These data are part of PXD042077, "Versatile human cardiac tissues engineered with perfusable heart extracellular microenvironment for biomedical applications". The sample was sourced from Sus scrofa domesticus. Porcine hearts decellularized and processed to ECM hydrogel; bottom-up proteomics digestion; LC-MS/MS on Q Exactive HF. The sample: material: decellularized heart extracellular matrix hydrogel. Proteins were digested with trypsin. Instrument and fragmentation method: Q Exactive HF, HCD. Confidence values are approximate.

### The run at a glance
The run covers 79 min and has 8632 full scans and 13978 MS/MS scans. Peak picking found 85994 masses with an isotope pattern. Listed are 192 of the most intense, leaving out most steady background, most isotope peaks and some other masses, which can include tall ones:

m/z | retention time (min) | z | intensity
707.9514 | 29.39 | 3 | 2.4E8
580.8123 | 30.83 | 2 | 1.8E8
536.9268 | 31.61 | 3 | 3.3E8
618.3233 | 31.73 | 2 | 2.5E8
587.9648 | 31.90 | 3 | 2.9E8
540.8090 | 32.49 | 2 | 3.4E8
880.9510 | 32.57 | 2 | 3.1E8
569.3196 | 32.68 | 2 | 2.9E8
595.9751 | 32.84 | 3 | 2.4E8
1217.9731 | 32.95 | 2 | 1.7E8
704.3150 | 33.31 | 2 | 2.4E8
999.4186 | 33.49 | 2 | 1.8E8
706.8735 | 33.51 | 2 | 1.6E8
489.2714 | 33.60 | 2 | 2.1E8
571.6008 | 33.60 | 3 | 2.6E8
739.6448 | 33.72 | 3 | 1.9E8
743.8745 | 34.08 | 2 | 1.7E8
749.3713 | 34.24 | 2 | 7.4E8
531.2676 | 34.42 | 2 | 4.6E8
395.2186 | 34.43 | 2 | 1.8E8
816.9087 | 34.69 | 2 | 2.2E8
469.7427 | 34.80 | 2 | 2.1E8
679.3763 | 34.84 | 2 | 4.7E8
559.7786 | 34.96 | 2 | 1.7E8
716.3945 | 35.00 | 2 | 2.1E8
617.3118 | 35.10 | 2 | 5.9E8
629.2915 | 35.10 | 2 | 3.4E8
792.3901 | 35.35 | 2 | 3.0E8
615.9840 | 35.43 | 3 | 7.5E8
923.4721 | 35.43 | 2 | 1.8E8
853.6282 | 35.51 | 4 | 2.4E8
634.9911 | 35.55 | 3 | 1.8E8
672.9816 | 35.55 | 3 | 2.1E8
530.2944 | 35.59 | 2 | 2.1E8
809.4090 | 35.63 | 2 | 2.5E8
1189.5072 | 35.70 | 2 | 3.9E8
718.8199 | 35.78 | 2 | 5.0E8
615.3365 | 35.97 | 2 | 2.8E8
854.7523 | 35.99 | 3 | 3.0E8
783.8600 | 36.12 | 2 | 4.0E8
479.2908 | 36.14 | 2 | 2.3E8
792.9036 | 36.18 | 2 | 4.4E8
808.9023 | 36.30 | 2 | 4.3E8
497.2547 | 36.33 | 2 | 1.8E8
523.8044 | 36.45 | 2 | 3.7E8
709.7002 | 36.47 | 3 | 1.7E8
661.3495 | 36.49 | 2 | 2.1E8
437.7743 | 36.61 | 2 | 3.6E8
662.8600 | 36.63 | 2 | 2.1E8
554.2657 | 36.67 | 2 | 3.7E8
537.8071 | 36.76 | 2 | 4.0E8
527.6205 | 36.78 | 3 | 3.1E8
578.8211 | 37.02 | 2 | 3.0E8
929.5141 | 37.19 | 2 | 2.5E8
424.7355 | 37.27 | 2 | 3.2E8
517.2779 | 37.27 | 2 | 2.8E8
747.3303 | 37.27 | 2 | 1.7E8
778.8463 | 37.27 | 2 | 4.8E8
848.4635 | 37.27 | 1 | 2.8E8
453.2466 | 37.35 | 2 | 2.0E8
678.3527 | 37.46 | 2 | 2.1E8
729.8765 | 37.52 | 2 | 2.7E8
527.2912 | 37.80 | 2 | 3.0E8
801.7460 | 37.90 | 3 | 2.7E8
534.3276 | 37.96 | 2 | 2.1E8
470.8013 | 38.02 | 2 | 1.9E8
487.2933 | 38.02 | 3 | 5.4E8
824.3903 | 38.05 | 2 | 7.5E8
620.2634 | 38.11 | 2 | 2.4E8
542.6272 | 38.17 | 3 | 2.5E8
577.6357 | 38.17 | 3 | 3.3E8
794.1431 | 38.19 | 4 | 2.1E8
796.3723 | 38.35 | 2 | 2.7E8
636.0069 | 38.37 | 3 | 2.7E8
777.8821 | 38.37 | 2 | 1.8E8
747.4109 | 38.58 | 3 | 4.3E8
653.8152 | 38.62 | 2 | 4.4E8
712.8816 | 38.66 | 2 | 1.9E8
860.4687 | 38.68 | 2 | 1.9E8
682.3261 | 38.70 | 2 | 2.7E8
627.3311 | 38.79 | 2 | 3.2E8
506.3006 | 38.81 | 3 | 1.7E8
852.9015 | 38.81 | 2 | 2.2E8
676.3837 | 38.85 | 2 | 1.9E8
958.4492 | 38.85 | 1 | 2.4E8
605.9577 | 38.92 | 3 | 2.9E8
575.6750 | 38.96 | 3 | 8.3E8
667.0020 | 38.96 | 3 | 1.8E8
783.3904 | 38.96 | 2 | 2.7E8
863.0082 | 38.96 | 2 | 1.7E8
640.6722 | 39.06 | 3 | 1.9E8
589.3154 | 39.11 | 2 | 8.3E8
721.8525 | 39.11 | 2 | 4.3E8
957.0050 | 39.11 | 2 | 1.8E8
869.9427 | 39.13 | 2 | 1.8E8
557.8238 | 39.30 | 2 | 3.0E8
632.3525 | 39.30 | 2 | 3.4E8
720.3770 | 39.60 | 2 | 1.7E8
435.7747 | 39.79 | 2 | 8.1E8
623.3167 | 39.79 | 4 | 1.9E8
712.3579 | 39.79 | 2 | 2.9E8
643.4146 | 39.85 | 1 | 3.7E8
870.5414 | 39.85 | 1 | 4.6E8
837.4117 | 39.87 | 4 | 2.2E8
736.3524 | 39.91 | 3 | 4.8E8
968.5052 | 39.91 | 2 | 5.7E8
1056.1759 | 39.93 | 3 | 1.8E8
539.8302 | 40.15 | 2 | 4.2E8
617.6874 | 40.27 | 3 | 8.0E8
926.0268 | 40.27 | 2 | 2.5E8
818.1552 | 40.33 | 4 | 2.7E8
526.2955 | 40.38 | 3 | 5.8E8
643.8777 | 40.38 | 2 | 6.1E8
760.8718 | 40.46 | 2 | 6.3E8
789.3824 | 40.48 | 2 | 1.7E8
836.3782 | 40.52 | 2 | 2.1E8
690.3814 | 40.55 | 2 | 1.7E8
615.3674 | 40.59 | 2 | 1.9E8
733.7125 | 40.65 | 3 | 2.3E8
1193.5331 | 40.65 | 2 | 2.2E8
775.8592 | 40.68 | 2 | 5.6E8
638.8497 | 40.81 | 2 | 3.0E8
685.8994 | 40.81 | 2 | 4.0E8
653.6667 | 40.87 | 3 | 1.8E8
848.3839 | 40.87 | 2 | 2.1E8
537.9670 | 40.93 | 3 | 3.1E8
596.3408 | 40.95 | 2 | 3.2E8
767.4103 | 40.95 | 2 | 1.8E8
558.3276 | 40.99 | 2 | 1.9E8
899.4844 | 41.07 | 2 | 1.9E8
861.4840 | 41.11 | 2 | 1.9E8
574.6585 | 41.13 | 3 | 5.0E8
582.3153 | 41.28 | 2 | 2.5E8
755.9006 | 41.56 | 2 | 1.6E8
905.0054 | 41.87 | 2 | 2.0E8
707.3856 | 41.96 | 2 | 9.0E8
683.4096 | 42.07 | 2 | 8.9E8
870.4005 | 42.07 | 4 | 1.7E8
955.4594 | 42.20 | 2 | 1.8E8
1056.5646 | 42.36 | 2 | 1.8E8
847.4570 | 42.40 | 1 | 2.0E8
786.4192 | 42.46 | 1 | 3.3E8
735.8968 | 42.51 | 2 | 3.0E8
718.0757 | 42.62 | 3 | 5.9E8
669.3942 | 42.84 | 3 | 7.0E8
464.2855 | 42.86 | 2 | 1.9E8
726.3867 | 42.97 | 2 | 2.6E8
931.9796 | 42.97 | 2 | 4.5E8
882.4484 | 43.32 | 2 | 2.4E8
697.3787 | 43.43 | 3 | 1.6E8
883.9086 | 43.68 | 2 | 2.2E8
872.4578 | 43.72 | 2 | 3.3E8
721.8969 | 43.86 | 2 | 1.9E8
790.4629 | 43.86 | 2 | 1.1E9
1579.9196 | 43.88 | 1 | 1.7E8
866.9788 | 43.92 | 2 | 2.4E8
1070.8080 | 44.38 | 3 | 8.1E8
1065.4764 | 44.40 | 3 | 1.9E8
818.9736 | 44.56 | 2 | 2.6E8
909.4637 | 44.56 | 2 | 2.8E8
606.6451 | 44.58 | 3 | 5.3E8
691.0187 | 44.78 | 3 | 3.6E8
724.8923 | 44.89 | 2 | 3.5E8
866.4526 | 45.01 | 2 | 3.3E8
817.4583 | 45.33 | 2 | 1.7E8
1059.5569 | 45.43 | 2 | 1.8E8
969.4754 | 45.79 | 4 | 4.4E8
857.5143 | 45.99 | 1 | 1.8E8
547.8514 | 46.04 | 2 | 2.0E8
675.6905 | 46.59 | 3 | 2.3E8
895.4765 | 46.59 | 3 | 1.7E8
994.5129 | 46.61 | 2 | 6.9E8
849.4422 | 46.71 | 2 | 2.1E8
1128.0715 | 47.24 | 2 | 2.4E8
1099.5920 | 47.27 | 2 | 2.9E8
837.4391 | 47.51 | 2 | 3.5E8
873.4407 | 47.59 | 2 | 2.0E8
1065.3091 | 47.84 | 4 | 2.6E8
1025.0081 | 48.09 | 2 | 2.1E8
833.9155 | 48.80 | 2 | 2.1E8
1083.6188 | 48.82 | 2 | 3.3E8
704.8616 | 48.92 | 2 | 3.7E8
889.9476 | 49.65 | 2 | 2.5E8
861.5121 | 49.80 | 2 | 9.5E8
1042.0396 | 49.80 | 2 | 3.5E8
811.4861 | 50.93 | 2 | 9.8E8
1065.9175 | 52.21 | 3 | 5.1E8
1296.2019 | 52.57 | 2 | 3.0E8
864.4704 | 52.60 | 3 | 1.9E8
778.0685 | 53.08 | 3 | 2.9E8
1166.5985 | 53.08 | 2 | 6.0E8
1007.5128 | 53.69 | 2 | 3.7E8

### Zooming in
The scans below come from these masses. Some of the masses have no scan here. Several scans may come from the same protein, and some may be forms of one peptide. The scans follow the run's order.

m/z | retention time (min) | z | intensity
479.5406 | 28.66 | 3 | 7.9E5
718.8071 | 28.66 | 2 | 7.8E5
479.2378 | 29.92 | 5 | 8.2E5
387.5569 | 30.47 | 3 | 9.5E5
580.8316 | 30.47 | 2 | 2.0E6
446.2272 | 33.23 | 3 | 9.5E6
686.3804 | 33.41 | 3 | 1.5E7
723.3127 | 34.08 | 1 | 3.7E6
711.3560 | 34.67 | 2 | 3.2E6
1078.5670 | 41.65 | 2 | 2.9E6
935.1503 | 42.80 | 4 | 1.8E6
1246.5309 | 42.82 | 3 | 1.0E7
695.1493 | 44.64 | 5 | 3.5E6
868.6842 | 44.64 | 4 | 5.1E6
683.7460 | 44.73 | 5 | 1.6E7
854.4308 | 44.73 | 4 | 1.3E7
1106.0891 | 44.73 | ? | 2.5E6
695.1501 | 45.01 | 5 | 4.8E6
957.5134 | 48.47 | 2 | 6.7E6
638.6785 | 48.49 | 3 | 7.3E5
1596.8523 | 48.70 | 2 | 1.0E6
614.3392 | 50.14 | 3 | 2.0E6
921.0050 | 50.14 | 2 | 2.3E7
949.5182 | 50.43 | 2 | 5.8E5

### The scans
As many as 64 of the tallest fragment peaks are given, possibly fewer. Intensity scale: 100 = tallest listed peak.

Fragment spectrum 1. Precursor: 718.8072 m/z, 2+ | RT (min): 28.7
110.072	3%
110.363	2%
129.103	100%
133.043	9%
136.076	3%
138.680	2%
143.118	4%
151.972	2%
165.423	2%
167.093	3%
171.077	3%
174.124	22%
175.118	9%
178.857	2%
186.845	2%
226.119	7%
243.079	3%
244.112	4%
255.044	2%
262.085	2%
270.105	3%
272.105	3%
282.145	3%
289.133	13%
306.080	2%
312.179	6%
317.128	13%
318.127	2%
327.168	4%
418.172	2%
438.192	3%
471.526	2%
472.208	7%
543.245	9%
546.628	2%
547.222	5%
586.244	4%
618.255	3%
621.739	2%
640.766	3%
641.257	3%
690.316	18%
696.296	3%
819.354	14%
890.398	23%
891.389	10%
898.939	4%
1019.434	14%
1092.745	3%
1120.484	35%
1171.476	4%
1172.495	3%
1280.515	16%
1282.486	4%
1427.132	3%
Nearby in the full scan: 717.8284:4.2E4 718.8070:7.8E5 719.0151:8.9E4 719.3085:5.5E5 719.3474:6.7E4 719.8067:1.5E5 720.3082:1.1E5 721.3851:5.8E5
Fragment ions:
  110.072 immonium H
  129.103 a1+
  133.043 immonium C(cam)
  175.118 y1+
  262.085 C(+57.02)T internal
  289.133 a2+
  312.179 y2+
  317.128 b2+
  418.172 b3+
  472.208 y3+
  543.245 y4+
  547.222 b4+
  618.255 b5+
  640.766 y10++
  690.316 y5+
  819.354 y6+
  890.398 y7+
  1019.434 y8+
  1120.484 y9+
  1280.515 y10+
Call: (+57.02)-VC(+57.02)TEAEFAC(+57.02)HR
Estimated confidence: probable
Source protein: Basement membrane-specific heparan sulfate proteoglycan core protein (A0A481BCW8)

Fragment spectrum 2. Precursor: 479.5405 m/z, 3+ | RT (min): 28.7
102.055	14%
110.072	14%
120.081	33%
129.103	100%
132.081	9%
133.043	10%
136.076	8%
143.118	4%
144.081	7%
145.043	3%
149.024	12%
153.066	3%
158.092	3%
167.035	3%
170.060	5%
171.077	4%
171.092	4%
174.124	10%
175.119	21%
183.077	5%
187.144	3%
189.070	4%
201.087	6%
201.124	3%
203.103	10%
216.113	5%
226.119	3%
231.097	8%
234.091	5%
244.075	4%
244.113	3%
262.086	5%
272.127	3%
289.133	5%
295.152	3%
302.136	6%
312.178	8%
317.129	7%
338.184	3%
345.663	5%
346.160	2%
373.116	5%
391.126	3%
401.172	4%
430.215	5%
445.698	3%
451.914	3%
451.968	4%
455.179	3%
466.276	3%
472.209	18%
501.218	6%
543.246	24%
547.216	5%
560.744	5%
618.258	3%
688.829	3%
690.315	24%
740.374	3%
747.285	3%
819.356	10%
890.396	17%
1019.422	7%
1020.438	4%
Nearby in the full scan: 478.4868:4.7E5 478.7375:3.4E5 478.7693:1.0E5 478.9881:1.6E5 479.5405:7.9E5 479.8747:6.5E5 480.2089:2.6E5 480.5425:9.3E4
The same neutral mass as scan 1, in a different charge state and at about the same time. Shared peaks include scan 1's b5+, y1+, y2+, y3+, y4+, y5+, y6+ and y7+.
Fragment ions:
  102.055 immonium E
  110.072 immonium H
  120.081 immonium F
  129.103 a1+
  133.043 immonium C(cam)
  158.092 y1-NH3+
  175.119 y1+
  183.077 EA-H2O internal
  201.087 EA internal
  203.103 TE-CO internal
  231.097 TE internal
  234.091 C(+57.02)T-CO internal
  244.075 C(+57.02)T-H2O internal
  262.086 C(+57.02)T internal
  272.127 y4++
  289.133 a2+
  295.152 y2-NH3+
  302.136 TEA internal
  312.178 y2+
  317.129 b2+
  345.663 y5++
  373.116 C(+57.02)TE-H2O internal
  391.126 C(+57.02)TE internal
  401.172 y6-H2O++
  445.698 y7++
  455.179 y3-NH3+
  472.209 y3+
  501.218 y8-H2O++
  543.246 y4+
  547.216 b4+
  560.744 y9++
  618.258 b5+
  690.315 y5+
  819.356 y6+
  890.396 y7+
Call: (+57.02)-VC(+57.02)TEAEFAC(+57.02)HR
Estimated confidence: probable
Source protein: Basement membrane-specific heparan sulfate proteoglycan core protein (A0A481BCW8)

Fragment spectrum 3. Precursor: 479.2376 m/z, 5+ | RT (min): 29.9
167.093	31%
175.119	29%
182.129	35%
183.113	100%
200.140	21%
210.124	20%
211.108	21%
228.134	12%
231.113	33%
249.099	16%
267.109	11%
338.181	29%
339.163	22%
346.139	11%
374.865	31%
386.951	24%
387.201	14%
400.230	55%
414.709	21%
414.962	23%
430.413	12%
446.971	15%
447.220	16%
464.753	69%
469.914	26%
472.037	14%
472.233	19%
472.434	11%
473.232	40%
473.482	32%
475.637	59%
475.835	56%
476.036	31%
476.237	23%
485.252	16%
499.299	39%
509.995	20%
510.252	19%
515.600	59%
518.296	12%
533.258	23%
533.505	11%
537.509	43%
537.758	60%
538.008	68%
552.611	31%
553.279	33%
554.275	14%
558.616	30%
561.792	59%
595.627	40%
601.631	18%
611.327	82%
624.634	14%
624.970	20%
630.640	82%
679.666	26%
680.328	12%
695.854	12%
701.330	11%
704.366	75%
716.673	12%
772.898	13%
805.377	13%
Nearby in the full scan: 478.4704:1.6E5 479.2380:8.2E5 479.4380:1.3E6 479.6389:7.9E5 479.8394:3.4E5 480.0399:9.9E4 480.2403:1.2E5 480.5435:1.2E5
Fragment ions:
  175.119 y1+
  200.140 a2+
  210.124 b2-H2O+
  211.108 b2-NH3+
  228.134 b2+
  249.099 EH-H2O internal
  267.109 EH internal
  338.181 b3-H2O+
  339.163 b3-NH3+
  374.865 y9+++
  400.230 y7++
  464.753 y8++
  469.914 y11+++
  475.637 p-H2O^5
  475.835 p-NH3^5
  476.036 p-NH3^5 iso1
  476.237 p-NH3^5 iso2
  485.252 b4-H2O+
  499.299 y4+
  515.600 y12+++
  553.279 y9-NH3++
  558.616 y13+++
  561.792 y9++
  601.631 y14+++
  611.327 y10++
  630.640 y15+++
  679.666 y16+++
  695.854 y11-NH3++
  701.330 b6-H2O+
  704.366 y11++
  772.898 y12++
Call: QVQFSEEHWVH(+57.02)ESGRPVQR
Estimated confidence: likely
Source protein: Basement membrane-specific heparan sulfate proteoglycan core protein (A0A481BCW8), if the peptide is right

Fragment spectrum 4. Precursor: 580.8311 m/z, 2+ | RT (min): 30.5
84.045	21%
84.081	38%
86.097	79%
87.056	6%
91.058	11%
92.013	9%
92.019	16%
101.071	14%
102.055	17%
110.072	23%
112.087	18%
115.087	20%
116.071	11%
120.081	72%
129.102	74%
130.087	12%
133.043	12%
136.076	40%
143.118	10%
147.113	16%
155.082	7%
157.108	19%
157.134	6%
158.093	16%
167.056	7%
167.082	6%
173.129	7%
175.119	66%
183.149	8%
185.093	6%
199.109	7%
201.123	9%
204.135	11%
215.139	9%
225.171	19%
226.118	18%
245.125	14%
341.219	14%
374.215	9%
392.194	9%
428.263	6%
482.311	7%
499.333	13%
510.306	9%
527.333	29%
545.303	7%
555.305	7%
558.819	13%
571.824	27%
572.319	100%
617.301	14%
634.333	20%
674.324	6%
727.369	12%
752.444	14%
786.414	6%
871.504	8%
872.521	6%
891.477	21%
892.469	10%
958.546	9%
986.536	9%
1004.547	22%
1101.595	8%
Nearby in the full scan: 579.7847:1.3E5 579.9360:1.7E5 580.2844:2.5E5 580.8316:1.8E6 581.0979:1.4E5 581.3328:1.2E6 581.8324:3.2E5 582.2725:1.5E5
Fragment ions:
  84.045 immonium Q-NH3
  86.097 immonium L/I
  101.071 immonium Q
  112.087 immonium R-NH3
  120.081 immonium F
  157.108 y1-H2O+
  158.093 y1-NH3+
  173.129 TV-CO internal
  175.119 y1+
  201.123 TV internal
  226.118 PQ internal
  245.125 y2-NH3+
  392.194 y3-NH3+
  428.263 b4+
  499.333 a5+
  510.306 b5-NH3+
  527.333 b5+
  571.824 p-H2O++
  572.319 p-NH3++
  617.301 y5-NH3+
  634.333 y5+
  752.444 b7+
  891.477 y8+
  958.546 a9+
  986.536 b9+
  1004.547 y9+
Call: RLGTVPQFSR
Estimated confidence: confident
Source protein: Basement membrane-specific heparan sulfate proteoglycan core protein (A0A481BCW8)

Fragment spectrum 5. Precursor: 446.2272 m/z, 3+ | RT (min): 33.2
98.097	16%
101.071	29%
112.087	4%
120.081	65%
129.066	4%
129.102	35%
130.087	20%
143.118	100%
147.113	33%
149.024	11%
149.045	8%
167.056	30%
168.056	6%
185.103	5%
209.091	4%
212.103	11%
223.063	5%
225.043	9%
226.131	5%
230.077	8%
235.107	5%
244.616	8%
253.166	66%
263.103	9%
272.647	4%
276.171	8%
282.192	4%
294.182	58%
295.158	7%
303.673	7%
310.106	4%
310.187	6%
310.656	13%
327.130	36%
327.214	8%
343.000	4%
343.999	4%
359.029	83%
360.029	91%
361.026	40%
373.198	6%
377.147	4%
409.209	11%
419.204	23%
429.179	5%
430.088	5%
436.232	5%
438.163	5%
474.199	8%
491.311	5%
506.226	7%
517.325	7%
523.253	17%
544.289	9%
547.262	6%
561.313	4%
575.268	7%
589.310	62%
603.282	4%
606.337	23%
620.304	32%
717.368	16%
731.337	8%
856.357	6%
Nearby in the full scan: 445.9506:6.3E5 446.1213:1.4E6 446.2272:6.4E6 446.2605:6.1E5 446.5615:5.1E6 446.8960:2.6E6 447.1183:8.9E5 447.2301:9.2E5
Fragment ions:
  101.071 immonium Q
  112.087 immonium R-NH3
  120.081 immonium F
  129.102 y1-H2O+
  130.087 y1-NH3+
  143.118 a1+
  147.113 y1+
  212.103 PN internal
  230.077 ND internal
  235.107 FD-CO internal
  263.103 FD internal
  276.171 y2-H2O+
  294.182 y2+
  295.158 b4++
  310.187 b2-NH3+
  310.656 y5++
  327.130 PND internal
  327.214 b2+
  377.147 NDF internal
  409.209 y3+
  419.204 RFD internal
  474.199 PNDF internal
  506.226 y4-NH3+
  523.253 y4+
  547.262 RFDQ internal
  561.313 a4+
  575.268 y9-NH3++
  589.310 b4+
  603.282 y5-NH3+
  620.304 y5+
  717.368 b5+
  731.337 y6-NH3+
Call: (+57.02)-LRFDQPNDFK
Estimated confidence: likely
Source protein: Basement membrane-specific heparan sulfate proteoglycan core protein (A0A481BCW8), if the peptide is right

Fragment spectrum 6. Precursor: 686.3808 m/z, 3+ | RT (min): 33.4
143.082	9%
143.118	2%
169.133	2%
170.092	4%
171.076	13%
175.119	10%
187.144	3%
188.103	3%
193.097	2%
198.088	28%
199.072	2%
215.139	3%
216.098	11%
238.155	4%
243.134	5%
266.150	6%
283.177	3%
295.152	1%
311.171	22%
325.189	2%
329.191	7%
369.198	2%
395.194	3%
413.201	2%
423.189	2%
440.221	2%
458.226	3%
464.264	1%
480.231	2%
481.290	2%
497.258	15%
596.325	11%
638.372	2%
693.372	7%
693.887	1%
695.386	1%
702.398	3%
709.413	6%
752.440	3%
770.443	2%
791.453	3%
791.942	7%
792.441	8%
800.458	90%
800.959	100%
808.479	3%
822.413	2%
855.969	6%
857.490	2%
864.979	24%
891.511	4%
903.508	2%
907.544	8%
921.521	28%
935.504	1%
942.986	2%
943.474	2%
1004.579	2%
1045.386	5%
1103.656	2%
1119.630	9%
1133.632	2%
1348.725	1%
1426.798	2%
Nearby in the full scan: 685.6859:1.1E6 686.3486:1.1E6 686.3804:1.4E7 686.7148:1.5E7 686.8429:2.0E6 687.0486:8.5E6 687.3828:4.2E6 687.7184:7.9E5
Fragment ions:
  175.119 y1+
  187.144 TL-CO internal
  188.103 a2+
  198.088 b2-H2O+
  215.139 TL internal
  216.098 b2+
  243.134 LE internal
  295.152 y2-NH3+
  311.171 b3-H2O+
  325.189 PVQ internal
  369.198 y3+
  458.226 b4+
  480.231 y5-NH3+
  481.290 PVQR internal
  497.258 y5+
  596.325 y6+
  638.372 y12++
  693.372 PVQRPD internal
  693.887 y13-NH3++
  702.398 y13++
  709.413 y7+
  791.453 y8-NH3+
  791.942 y15-NH3++
  792.441 y15-NH3++ iso1
  800.458 y15++
  800.959 y15++ iso1
  808.479 y8+
  855.969 y16-H2O++
  864.979 y16++
  907.544 y9+
  921.521 y17++
  1119.630 y11+
  1348.725 b12+
Call: (+57.02)-GTLEPVQRPDVVLVGAGHR
Estimated confidence: likely
Source protein: Basement membrane-specific heparan sulfate proteoglycan core protein (A0A481BCW8), if the peptide is right

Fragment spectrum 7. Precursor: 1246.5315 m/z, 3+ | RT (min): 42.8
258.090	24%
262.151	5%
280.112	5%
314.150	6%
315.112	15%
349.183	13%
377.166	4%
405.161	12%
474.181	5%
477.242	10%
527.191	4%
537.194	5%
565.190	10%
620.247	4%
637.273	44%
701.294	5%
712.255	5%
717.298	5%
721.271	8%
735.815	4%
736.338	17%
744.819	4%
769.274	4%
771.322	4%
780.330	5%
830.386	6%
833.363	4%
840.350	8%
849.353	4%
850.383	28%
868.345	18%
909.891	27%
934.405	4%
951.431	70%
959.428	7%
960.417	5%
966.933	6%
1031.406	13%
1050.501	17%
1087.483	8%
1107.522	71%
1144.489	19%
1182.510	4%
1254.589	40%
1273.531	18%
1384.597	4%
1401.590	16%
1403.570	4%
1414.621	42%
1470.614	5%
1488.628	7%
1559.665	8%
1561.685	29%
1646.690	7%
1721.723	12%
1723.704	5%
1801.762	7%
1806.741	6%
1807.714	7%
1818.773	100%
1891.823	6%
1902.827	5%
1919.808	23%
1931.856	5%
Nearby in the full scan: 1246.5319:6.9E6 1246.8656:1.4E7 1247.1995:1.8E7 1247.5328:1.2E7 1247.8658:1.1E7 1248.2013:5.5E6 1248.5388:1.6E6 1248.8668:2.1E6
Fragment ions:
  258.090 PC(+57.02) internal
  262.151 y2+
  315.112 b3+
  349.183 y3+
  405.161 PC(+57.02)F internal
  477.242 y4+
  527.191 b5+
  565.190 PC(+57.02)FC(+57.02) internal
  620.247 y5-NH3+
  637.273 y5+
  701.294 b12++
  712.255 PC(+57.02)FC(+57.02)F internal
  717.298 PDGHFY internal
  721.271 b7+
  735.815 b13-H2O++
  736.338 y6+
  744.819 b13++
  771.322 b14-H2O++
  780.330 b14++
  833.363 y7-NH3+
  840.350 a8+
  850.383 y7+
  868.345 b8+
  909.891 y15++
  934.405 y8-NH3+
  951.431 y8+
  1031.406 b9+
  1050.501 y9+
  1107.522 y10+
  1144.489 b10+
  1254.589 y11+
  1273.531 b11+
  1401.590 b12+
  1414.621 y12+
  1470.614 b13-H2O+
  1488.628 b13+
  1559.665 b14+
  1561.685 y13+
  1646.690 b15+
  1721.723 y14+
  1801.762 y15-NH3+
  1818.773 y15+
  1891.823 a17+
  1919.808 b17+
  1931.856 y16+
Call: GPC(+57.02)PDGHFYLEQSASC(+57.02)LPC(+57.02)FC(+57.02)FGVTNVC(+57.02)QSSR
Estimated confidence: confident
Source protein: Basement membrane-specific heparan sulfate proteoglycan core protein (A0A481BCW8)

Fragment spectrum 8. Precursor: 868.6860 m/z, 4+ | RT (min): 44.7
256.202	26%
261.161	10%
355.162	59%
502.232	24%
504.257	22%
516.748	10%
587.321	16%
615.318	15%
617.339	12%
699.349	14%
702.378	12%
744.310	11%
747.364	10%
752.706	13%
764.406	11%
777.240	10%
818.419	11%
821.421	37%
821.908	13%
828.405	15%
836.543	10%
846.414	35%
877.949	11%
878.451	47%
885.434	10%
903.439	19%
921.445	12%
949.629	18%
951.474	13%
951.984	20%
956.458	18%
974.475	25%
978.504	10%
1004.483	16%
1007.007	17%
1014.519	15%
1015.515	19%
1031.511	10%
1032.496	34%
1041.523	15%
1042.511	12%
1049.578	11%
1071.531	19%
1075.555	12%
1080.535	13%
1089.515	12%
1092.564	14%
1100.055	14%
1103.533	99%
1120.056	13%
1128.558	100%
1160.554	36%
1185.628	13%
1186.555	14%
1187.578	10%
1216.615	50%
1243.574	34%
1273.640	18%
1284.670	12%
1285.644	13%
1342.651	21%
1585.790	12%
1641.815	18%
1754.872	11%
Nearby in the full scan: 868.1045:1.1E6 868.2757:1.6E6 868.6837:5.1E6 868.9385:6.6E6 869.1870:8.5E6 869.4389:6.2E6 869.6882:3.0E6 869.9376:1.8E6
Fragment ions:
  261.161 b2+
  355.162 PEQ internal
  502.232 PEQF internal
  504.257 y3+
  516.748 b8++
  615.318 PEQFL internal
  617.339 y4+
  699.349 b6+
  752.706 y19+++
  764.406 y5+
  818.419 a7+
  821.421 y6+
  828.405 b7-H2O+
  846.414 b7+
  877.949 y15++
  878.451 y7+
  903.439 b24+++
  951.474 y16++
  951.984 y16++ iso1
  1007.007 y17-NH3++
  1015.515 y17++
  1032.496 b8+
  1041.523 y8+
  1071.531 y18-NH3++
  1103.533 b9+
  1120.056 y19-NH3++
  1128.558 y9+
  1216.615 b10+
  1243.574 y10+
  1342.651 y11+
  1641.815 y14+
  1754.872 y15+
Call: FLVHDSFWALPEQFLGNKVDSYGGFLH(+57.02)YK
Estimated confidence: likely
Source protein: Basement membrane-specific heparan sulfate proteoglycan core protein (A0A481BCW8), if the peptide is right

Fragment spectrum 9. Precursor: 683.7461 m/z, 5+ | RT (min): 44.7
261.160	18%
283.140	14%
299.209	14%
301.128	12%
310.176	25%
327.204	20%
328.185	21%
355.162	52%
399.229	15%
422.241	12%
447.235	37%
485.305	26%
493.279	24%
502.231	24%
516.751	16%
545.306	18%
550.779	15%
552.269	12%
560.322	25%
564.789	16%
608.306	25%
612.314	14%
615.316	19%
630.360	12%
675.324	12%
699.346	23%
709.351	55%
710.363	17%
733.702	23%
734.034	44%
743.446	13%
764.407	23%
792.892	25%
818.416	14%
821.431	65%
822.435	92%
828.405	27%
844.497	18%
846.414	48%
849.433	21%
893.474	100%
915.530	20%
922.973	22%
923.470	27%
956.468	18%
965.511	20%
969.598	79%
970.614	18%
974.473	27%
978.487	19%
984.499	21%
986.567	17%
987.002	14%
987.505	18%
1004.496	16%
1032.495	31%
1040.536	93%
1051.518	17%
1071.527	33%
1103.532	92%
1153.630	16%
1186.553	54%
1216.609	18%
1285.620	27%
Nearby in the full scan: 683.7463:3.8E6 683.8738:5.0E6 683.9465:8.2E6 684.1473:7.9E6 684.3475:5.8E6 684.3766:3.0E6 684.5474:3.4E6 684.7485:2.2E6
Fragment ions:
  261.160 b2+
  301.128 HY internal
  310.176 y2+
  355.162 PEQ internal
  447.235 y3+
  502.231 PEQF internal
  516.751 b8++
  552.269 b9++
  560.322 y4+
  612.314 b5+
  615.316 PEQFL internal
  699.346 b6+
  733.702 y19+++
  734.034 y19+++ iso1
  764.407 y6+
  792.892 y14++
  818.416 a7+
  821.431 y7+
  828.405 b7-H2O+
  846.414 b7+
  849.433 y15++
  922.973 y16++
  923.470 y16++ iso1
  978.487 y17-NH3++
  984.499 y8+
  987.002 y17++
  987.505 y17++ iso1
  1004.496 a8+
  1032.495 b8+
  1051.518 y18++
  1071.527 y9+
  1103.532 b9+
  1186.553 y10+
  1216.609 b10+
  1285.620 y11+
Call: FLVHDSFWALPEQFLGNKVDSYGGFLHYK
Estimated confidence: confident
Source protein: Basement membrane-specific heparan sulfate proteoglycan core protein (A0A481BCW8)

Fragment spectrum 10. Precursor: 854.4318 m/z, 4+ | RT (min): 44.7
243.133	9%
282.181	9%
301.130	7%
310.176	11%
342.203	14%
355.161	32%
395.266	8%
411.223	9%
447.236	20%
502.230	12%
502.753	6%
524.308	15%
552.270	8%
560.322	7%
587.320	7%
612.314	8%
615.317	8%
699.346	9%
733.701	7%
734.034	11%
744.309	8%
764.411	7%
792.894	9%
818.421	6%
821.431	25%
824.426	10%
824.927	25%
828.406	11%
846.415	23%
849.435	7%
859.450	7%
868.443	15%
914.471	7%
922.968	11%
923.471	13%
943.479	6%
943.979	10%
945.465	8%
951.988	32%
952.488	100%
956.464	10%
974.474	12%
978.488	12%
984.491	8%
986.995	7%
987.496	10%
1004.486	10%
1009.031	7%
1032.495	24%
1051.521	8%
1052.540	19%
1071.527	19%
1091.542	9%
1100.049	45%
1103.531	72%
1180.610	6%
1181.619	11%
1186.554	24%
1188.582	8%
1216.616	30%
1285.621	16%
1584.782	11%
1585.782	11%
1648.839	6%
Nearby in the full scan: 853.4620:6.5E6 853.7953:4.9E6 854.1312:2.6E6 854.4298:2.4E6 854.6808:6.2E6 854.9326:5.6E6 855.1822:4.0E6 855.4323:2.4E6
The same neutral mass as scan 9, at another charge and at about the same time. Recurring here: scan 9's y10+, y11+, y14++, y15++, y16++, y17++, y18++ and y19+++.
Fragment ions:
  282.181 ALP internal
  301.130 HY internal
  310.176 y2+
  355.161 PEQ internal
  411.223 y7++
  447.236 y3+
  502.230 PEQF internal
  552.270 b9++
  560.322 y4+
  612.314 b5+
  615.317 PEQFL internal
  699.346 b6+
  733.701 y19+++
  734.034 y19+++ iso1
  764.411 y6+
  792.894 y14++
  818.421 a7+
  821.431 y7+
  828.406 b7-H2O+
  846.415 b7+
  849.435 y15++
  922.968 y16++
  923.471 y16++ iso1
  978.488 y17-NH3++
  984.491 y8+
  986.995 y17++
  987.496 y17++ iso1
  1032.495 b8+
  1051.521 y18++
  1071.527 y9+
  1091.542 y19-NH3++
  1100.049 y19++
  1103.531 b9+
  1186.554 y10+
  1216.616 b10+
  1285.621 y11+
  1584.782 y14+
  1585.782 y14+ iso1
Call: FLVHDSFWALPEQFLGNKVDSYGGFLHYK
Estimated confidence: confident
Source protein: Basement membrane-specific heparan sulfate proteoglycan core protein (A0A481BCW8)

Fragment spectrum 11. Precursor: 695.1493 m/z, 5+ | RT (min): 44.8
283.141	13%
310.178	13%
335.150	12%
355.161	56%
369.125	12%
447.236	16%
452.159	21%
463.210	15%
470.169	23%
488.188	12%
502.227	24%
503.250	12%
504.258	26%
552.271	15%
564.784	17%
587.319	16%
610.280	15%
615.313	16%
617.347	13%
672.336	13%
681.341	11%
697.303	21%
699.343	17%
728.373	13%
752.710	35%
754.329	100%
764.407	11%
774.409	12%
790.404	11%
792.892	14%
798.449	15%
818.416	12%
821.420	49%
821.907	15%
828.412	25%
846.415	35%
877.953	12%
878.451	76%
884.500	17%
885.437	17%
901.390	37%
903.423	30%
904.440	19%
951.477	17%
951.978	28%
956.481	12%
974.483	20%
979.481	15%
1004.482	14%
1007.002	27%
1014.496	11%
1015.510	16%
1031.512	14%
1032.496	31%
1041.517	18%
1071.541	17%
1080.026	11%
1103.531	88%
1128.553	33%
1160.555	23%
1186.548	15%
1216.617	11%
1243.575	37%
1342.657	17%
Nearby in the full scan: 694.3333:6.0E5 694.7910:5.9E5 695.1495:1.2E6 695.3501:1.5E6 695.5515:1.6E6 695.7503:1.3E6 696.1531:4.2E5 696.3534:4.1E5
Relative to scan 10, this peptide measures about 57.01 Da heavier. Shared peaks include that scan's b6+, b7+, b8+, b9+, b9++, b10+ and y2+. Shifted by that mass: that scan's y3+ to 504.258, y4+ to 617.347, y6+ to 821.420, y7+ to 878.451, y8+ to 1041.517.
Fragment ions:
  310.178 y2+
  355.161 PEQ internal
  502.227 PEQF internal
  504.258 y3+
  552.271 b9++
  564.784 y9++
  615.313 PEQFL internal
  617.347 y4+
  672.336 PEQFLG internal
  681.341 b6-H2O+
  699.343 b6+
  752.710 y19+++
  764.407 y5+
  790.404 y20+++
  792.892 y13++
  818.416 a7+
  821.420 y6+
  828.412 b7-H2O+
  846.415 b7+
  877.953 y15++
  878.451 y7+
  951.477 y16++
  951.978 y16++ iso1
  1007.002 y17-NH3++
  1014.496 b8-H2O+
  1015.510 y17++
  1032.496 b8+
  1041.517 y8+
  1080.026 y18++
  1103.531 b9+
  1128.553 y9+
  1216.617 b10+
  1243.575 y10+
  1342.657 y11+
Call: FLVHDSFWALPEQFLGNKVDSYGGFLH(+57.02)YK
Estimated confidence: likely
Source protein: Basement membrane-specific heparan sulfate proteoglycan core protein (A0A481BCW8), if the peptide is right

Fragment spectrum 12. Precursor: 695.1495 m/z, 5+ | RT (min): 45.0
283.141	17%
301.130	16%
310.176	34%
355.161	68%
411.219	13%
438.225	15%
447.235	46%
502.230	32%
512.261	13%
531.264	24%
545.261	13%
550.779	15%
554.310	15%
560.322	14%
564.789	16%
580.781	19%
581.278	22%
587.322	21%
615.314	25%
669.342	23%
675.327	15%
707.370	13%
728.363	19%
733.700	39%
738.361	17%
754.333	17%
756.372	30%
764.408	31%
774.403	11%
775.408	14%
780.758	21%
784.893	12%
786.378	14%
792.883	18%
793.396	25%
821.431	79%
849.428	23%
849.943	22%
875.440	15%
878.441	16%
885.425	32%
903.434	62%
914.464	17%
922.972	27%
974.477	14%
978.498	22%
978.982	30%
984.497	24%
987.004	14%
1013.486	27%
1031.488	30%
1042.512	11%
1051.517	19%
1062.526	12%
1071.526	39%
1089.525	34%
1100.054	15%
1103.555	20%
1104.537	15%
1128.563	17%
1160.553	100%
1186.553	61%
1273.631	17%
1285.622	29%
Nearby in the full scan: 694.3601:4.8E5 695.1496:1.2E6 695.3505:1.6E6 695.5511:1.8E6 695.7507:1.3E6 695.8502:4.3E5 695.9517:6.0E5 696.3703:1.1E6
Against scan 10, this peptide measures about 57.01 Da heavier. Shared peaks include that scan's y11+, y14++, y15++, y16++, y17++, y18++, y19++ and y19+++. Moved by the same mass: scan 10's b5+ to 669.342, b6+ to 756.372, b7+ to 903.434, b8+ to 1089.525, b9+ to 1160.553.
Fragment ions:
  301.130 HY internal
  310.176 y2+
  355.161 PEQ internal
  411.219 y7++
  447.235 y3+
  502.230 PEQF internal
  545.261 b8++
  554.310 b4+
  560.322 y4+
  580.781 b9++
  581.278 b9++ iso1
  615.314 PEQFL internal
  669.342 b5+
  707.370 y12++
  733.700 y19+++
  738.361 b6-H2O+
  756.372 b6+
  764.408 y6+
  792.883 y14++
  821.431 y7+
  849.428 y15++
  875.440 a7+
  885.425 b7-H2O+
  903.434 b7+
  914.464 y16-NH3++
  922.972 y16++
  978.498 y17-NH3++
  984.497 y8+
  987.004 y17++
  1042.512 y18-H2O++
  1051.517 y18++
  1071.526 y9+
  1089.525 b8+
  1100.054 y19++
  1160.553 b9+
  1186.553 y10+
  1273.631 b10+
  1285.622 y11+
Call: (+57.02)-FLVHDSFWALPEQFLGNKVDSYGGFLHYK
Estimated confidence: possible
Other candidates: FLVH(+57.02)DSFWALPEQFLGNKVDSYGGFLHYK, unlikely
The fragments leave the site open.
Source protein: Basement membrane-specific heparan sulfate proteoglycan core protein (A0A481BCW8), if the peptide is right

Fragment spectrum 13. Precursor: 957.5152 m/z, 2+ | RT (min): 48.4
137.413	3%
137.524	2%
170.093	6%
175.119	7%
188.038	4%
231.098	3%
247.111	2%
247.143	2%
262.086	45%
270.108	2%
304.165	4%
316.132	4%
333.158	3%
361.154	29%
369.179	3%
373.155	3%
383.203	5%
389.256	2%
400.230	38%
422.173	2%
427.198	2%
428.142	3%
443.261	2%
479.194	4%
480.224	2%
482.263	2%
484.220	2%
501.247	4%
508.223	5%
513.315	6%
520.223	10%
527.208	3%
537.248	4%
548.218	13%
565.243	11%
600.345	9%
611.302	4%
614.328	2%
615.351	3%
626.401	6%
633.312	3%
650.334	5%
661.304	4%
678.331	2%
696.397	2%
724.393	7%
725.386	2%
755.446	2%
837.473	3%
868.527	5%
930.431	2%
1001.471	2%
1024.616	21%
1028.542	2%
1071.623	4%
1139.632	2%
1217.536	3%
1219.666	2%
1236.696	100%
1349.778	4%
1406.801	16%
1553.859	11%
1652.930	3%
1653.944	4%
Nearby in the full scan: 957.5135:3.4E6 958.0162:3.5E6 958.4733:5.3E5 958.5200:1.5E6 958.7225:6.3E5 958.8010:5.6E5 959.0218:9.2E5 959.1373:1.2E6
Fragment ions:
  175.119 y1+
  247.111 M(+15.99)V internal
  247.143 VF internal
  262.086 b2+
  270.108 PDG internal
  304.165 VFG internal
  333.158 a3+
  361.154 b3+
  369.179 PDGV internal
  383.203 y3-NH3+
  400.230 y3+
  480.224 a4+
  482.263 PDGVL internal
  501.247 b5-CH4SO+
  508.223 b4+
  513.315 y4+
  537.248 a5+
  565.243 b5+
  611.302 PDGVLE internal
  614.328 b6-CH4SO+
  626.401 y5+
  650.334 a6+
  678.331 b6+
  755.446 y6+
  868.527 y7+
  1024.616 y9+
  1219.666 y11-NH3+
  1236.696 y11+
  1349.778 y12+
  1406.801 y13+
  1553.859 y14+
  1652.930 y15+
  1653.944 y15+ iso1
Call: (+57.02)-GM(+15.99)VFGIPDGVLELIPQR
Estimated confidence: probable
Source protein: Basement membrane-specific heparan sulfate proteoglycan core protein (A0A481BCW8)

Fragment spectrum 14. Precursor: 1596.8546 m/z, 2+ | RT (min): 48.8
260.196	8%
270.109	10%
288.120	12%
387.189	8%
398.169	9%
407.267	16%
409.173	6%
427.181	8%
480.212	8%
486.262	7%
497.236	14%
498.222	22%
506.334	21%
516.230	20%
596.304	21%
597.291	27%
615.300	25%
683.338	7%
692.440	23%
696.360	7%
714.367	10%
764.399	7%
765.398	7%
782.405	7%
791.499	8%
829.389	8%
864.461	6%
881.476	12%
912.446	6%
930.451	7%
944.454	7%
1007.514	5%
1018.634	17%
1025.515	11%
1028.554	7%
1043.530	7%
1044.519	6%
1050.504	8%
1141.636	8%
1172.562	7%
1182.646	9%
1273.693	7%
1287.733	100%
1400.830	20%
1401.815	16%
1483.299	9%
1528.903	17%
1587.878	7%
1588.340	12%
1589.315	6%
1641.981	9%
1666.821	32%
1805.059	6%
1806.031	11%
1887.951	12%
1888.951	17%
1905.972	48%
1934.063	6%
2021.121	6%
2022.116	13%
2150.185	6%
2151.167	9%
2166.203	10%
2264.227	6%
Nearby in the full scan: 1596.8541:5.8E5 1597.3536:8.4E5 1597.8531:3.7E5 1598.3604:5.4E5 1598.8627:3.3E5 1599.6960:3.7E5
Fragment ions:
  260.196 y2+
  270.109 PGD internal
  288.120 SEA internal
  387.189 VSEA internal
  398.169 PGDQ internal
  407.267 y3+
  427.181 b4-H2O+
  497.236 PGDQV internal
  498.222 b5-H2O+
  506.334 y4+
  516.230 b5+
  596.304 PGDQVV internal
  597.291 b6-H2O+
  615.300 b6+
  692.440 y6+
  696.360 b7-H2O+
  714.367 b7+
  791.499 y7+
  829.389 b8+
  912.446 b9-H2O+
  930.451 b9+
  1018.634 y9+
  1025.515 b10-H2O+
  1043.530 b10+
  1172.562 b11+
  1182.646 y21++
  1287.733 y12+
  1400.830 y13+
  1528.903 y14+
  1588.340 p-NH3++
  1641.981 y15+
  1805.059 y16+
  1887.951 b17-H2O+
  1888.951 b17-NH3+
  1905.972 b17+
  1934.063 y17+
  2021.121 y18+
  2022.116 y18+ iso1
  2150.185 y19+
Call: EVSEAVVDTLESEYLKIPGDQVVSVVFIK
Estimated confidence: confident
Source protein: Basement membrane-specific heparan sulfate proteoglycan core protein (A0A481BCW8)

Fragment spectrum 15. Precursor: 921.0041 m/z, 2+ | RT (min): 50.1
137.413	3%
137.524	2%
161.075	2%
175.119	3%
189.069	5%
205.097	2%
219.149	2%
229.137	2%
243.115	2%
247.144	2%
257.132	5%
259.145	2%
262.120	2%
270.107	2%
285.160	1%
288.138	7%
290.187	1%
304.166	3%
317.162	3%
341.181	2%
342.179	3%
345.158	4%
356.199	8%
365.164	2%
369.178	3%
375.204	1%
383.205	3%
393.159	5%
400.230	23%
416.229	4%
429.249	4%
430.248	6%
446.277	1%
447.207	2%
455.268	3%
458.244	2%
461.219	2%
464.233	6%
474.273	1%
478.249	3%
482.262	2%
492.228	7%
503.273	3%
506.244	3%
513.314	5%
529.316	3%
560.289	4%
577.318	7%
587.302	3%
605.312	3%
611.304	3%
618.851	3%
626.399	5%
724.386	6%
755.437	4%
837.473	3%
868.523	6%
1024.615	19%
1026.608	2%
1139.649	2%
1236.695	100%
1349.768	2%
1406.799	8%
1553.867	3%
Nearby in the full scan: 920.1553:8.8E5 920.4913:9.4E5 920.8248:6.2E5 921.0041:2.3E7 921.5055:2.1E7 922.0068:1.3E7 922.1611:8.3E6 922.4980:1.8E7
Compared with scan 13, the neutral mass is about 73.02 Da lighter. Shared peaks include scan 13's y5+, y6+, y7+, y9+, y11+, y12+, y13+ and y14+. Moved by the same mass: that scan's b2+ to 189.069, b3+ to 288.138, b5+ to 492.228, b6+ to 605.312.
Fragment ions:
  161.075 a2+
  175.119 y1+
  189.069 b2+
  205.097 FG internal
  219.149 VF-CO internal
  247.144 VF internal
  270.107 PDG internal
  288.138 b3+
  304.166 VFG internal
  369.178 PDGV internal
  383.205 y3-NH3+
  400.230 y3+
  464.233 a5+
  482.262 PDGVL internal
  492.228 b5+
  513.314 y4+
  577.318 a6+
  587.302 b6-H2O+
  605.312 b6+
  611.304 PDGVLE internal
  618.851 y11++
  626.399 y5+
  755.437 y6+
  868.523 y7+
  1024.615 y9+
  1139.649 y10+
  1236.695 y11+
  1349.768 y12+
  1406.799 y13+
  1553.867 y14+
Call: GMVFGIPDGVLELIPQR
Estimated confidence: confident
Source protein: Basement membrane-specific heparan sulfate proteoglycan core protein (A0A481BCW8)

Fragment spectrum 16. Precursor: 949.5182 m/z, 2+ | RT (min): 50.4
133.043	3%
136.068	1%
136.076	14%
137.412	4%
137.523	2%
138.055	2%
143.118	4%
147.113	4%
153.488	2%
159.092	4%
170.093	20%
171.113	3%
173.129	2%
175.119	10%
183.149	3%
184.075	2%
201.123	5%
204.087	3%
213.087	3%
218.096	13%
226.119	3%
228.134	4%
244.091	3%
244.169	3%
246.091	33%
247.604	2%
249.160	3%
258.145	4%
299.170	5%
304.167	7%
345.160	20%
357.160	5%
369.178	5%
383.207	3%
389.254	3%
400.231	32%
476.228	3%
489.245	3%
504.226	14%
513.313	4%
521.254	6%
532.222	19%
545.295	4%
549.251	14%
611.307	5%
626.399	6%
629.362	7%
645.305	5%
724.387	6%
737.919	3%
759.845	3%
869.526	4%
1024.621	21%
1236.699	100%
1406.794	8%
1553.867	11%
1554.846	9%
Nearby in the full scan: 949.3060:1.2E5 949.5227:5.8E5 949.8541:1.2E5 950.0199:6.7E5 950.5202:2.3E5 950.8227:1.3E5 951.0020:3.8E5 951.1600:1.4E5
Against scan 15, the neutral mass is about 57.03 Da heavier. The peaks in common include scan 15's y1+, y3+, y4+, y5+, y9+, y11+, y13+ and y14+. Moved by the same mass: scan 15's b2+ to 246.091, b3+ to 345.160, b5+ to 549.251.
Fragment ions:
  143.118 GI-CO internal
  171.113 GI internal
  175.119 y1+
  213.087 PD internal
  218.096 a2+
  226.119 PQ internal
  246.091 b2+
  304.167 VFG internal
  345.160 b3+
  369.178 PDGV internal
  383.207 y3-NH3+
  400.231 y3+
  513.313 y4+
  521.254 a5+
  549.251 b5+
  611.307 PDGVLE internal
  626.399 y5+
  1024.621 y9+
  1236.699 y11+
  1406.794 y13+
  1553.867 y14+
Call: (+57.02)-GMVFGIPDGVLELIPQR
Estimated confidence: likely
Other candidates: GM(+57.02)VFGIPDGVLELIPQR, unlikely
The fragments leave the site open.
Source protein: Basement membrane-specific heparan sulfate proteoglycan core protein (A0A481BCW8), if the peptide is right

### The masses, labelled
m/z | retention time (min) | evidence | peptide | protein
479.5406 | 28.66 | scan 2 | (+57.02)-VC(+57.02)TEAEFAC(+57.02)HR | Basement membrane-specific heparan sulfate proteoglycan core protein (A0A481BCW8)
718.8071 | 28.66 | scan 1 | (+57.02)-VC(+57.02)TEAEFAC(+57.02)HR | Basement membrane-specific heparan sulfate proteoglycan core protein (A0A481BCW8)
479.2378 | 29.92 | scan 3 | QVQFSEEHWVH(+57.02)ESGRPVQR (uncertain) | Basement membrane-specific heparan sulfate proteoglycan core protein (A0A481BCW8), if the peptide is right
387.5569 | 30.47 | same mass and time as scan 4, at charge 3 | RLGTVPQFSR | Basement membrane-specific heparan sulfate proteoglycan core protein (A0A481BCW8)
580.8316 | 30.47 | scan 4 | RLGTVPQFSR | Basement membrane-specific heparan sulfate proteoglycan core protein (A0A481BCW8)
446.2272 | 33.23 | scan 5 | (+57.02)-LRFDQPNDFK (uncertain) | Basement membrane-specific heparan sulfate proteoglycan core protein (A0A481BCW8), if the peptide is right
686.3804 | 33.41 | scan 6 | (+57.02)-GTLEPVQRPDVVLVGAGHR (uncertain) | Basement membrane-specific heparan sulfate proteoglycan core protein (A0A481BCW8), if the peptide is right
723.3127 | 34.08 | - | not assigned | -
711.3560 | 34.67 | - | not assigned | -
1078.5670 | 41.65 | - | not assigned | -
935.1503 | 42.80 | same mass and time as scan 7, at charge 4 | GPC(+57.02)PDGHFYLEQSASC(+57.02)LPC(+57.02)FC(+57.02)FGVTNVC(+57.02)QSSR | Basement membrane-specific heparan sulfate proteoglycan core protein (A0A481BCW8)
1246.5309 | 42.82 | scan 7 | GPC(+57.02)PDGHFYLEQSASC(+57.02)LPC(+57.02)FC(+57.02)FGVTNVC(+57.02)QSSR | Basement membrane-specific heparan sulfate proteoglycan core protein (A0A481BCW8)
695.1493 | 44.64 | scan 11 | FLVHDSFWALPEQFLGNKVDSYGGFLH(+57.02)YK (uncertain) | Basement membrane-specific heparan sulfate proteoglycan core protein (A0A481BCW8), if the peptide is right
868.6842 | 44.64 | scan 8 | FLVHDSFWALPEQFLGNKVDSYGGFLH(+57.02)YK (uncertain) | Basement membrane-specific heparan sulfate proteoglycan core protein (A0A481BCW8), if the peptide is right
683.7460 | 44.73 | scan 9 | FLVHDSFWALPEQFLGNKVDSYGGFLHYK | Basement membrane-specific heparan sulfate proteoglycan core protein (A0A481BCW8)
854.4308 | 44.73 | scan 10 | FLVHDSFWALPEQFLGNKVDSYGGFLHYK | Basement membrane-specific heparan sulfate proteoglycan core protein (A0A481BCW8)
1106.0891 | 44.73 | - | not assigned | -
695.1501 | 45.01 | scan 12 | (+57.02)-FLVHDSFWALPEQFLGNKVDSYGGFLHYK (uncertain) | Basement membrane-specific heparan sulfate proteoglycan core protein (A0A481BCW8), if the peptide is right
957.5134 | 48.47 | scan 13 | (+57.02)-GM(+15.99)VFGIPDGVLELIPQR | Basement membrane-specific heparan sulfate proteoglycan core protein (A0A481BCW8)
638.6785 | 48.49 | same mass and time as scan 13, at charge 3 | (+57.02)-GM(+15.99)VFGIPDGVLELIPQR | Basement membrane-specific heparan sulfate proteoglycan core protein (A0A481BCW8)
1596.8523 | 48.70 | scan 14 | EVSEAVVDTLESEYLKIPGDQVVSVVFIK | Basement membrane-specific heparan sulfate proteoglycan core protein (A0A481BCW8)
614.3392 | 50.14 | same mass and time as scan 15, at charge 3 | GMVFGIPDGVLELIPQR | Basement membrane-specific heparan sulfate proteoglycan core protein (A0A481BCW8)
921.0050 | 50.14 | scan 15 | GMVFGIPDGVLELIPQR | Basement membrane-specific heparan sulfate proteoglycan core protein (A0A481BCW8)
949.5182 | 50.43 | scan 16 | (+57.02)-GMVFGIPDGVLELIPQR (uncertain) | Basement membrane-specific heparan sulfate proteoglycan core protein (A0A481BCW8), if the peptide is right

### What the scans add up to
- Scans 1, 2, 4, 7, 9, 10, 13, 14 and 15: 6 peptides of Basement membrane-specific heparan sulfate proteoglycan core protein (A0A481BCW8). These scans cover residues 110-138, 188-208, 489-537 and 592-620 of its 4403 residues. Scans 3, 5, 6, 8, 11, 12 and 16 may belong here too.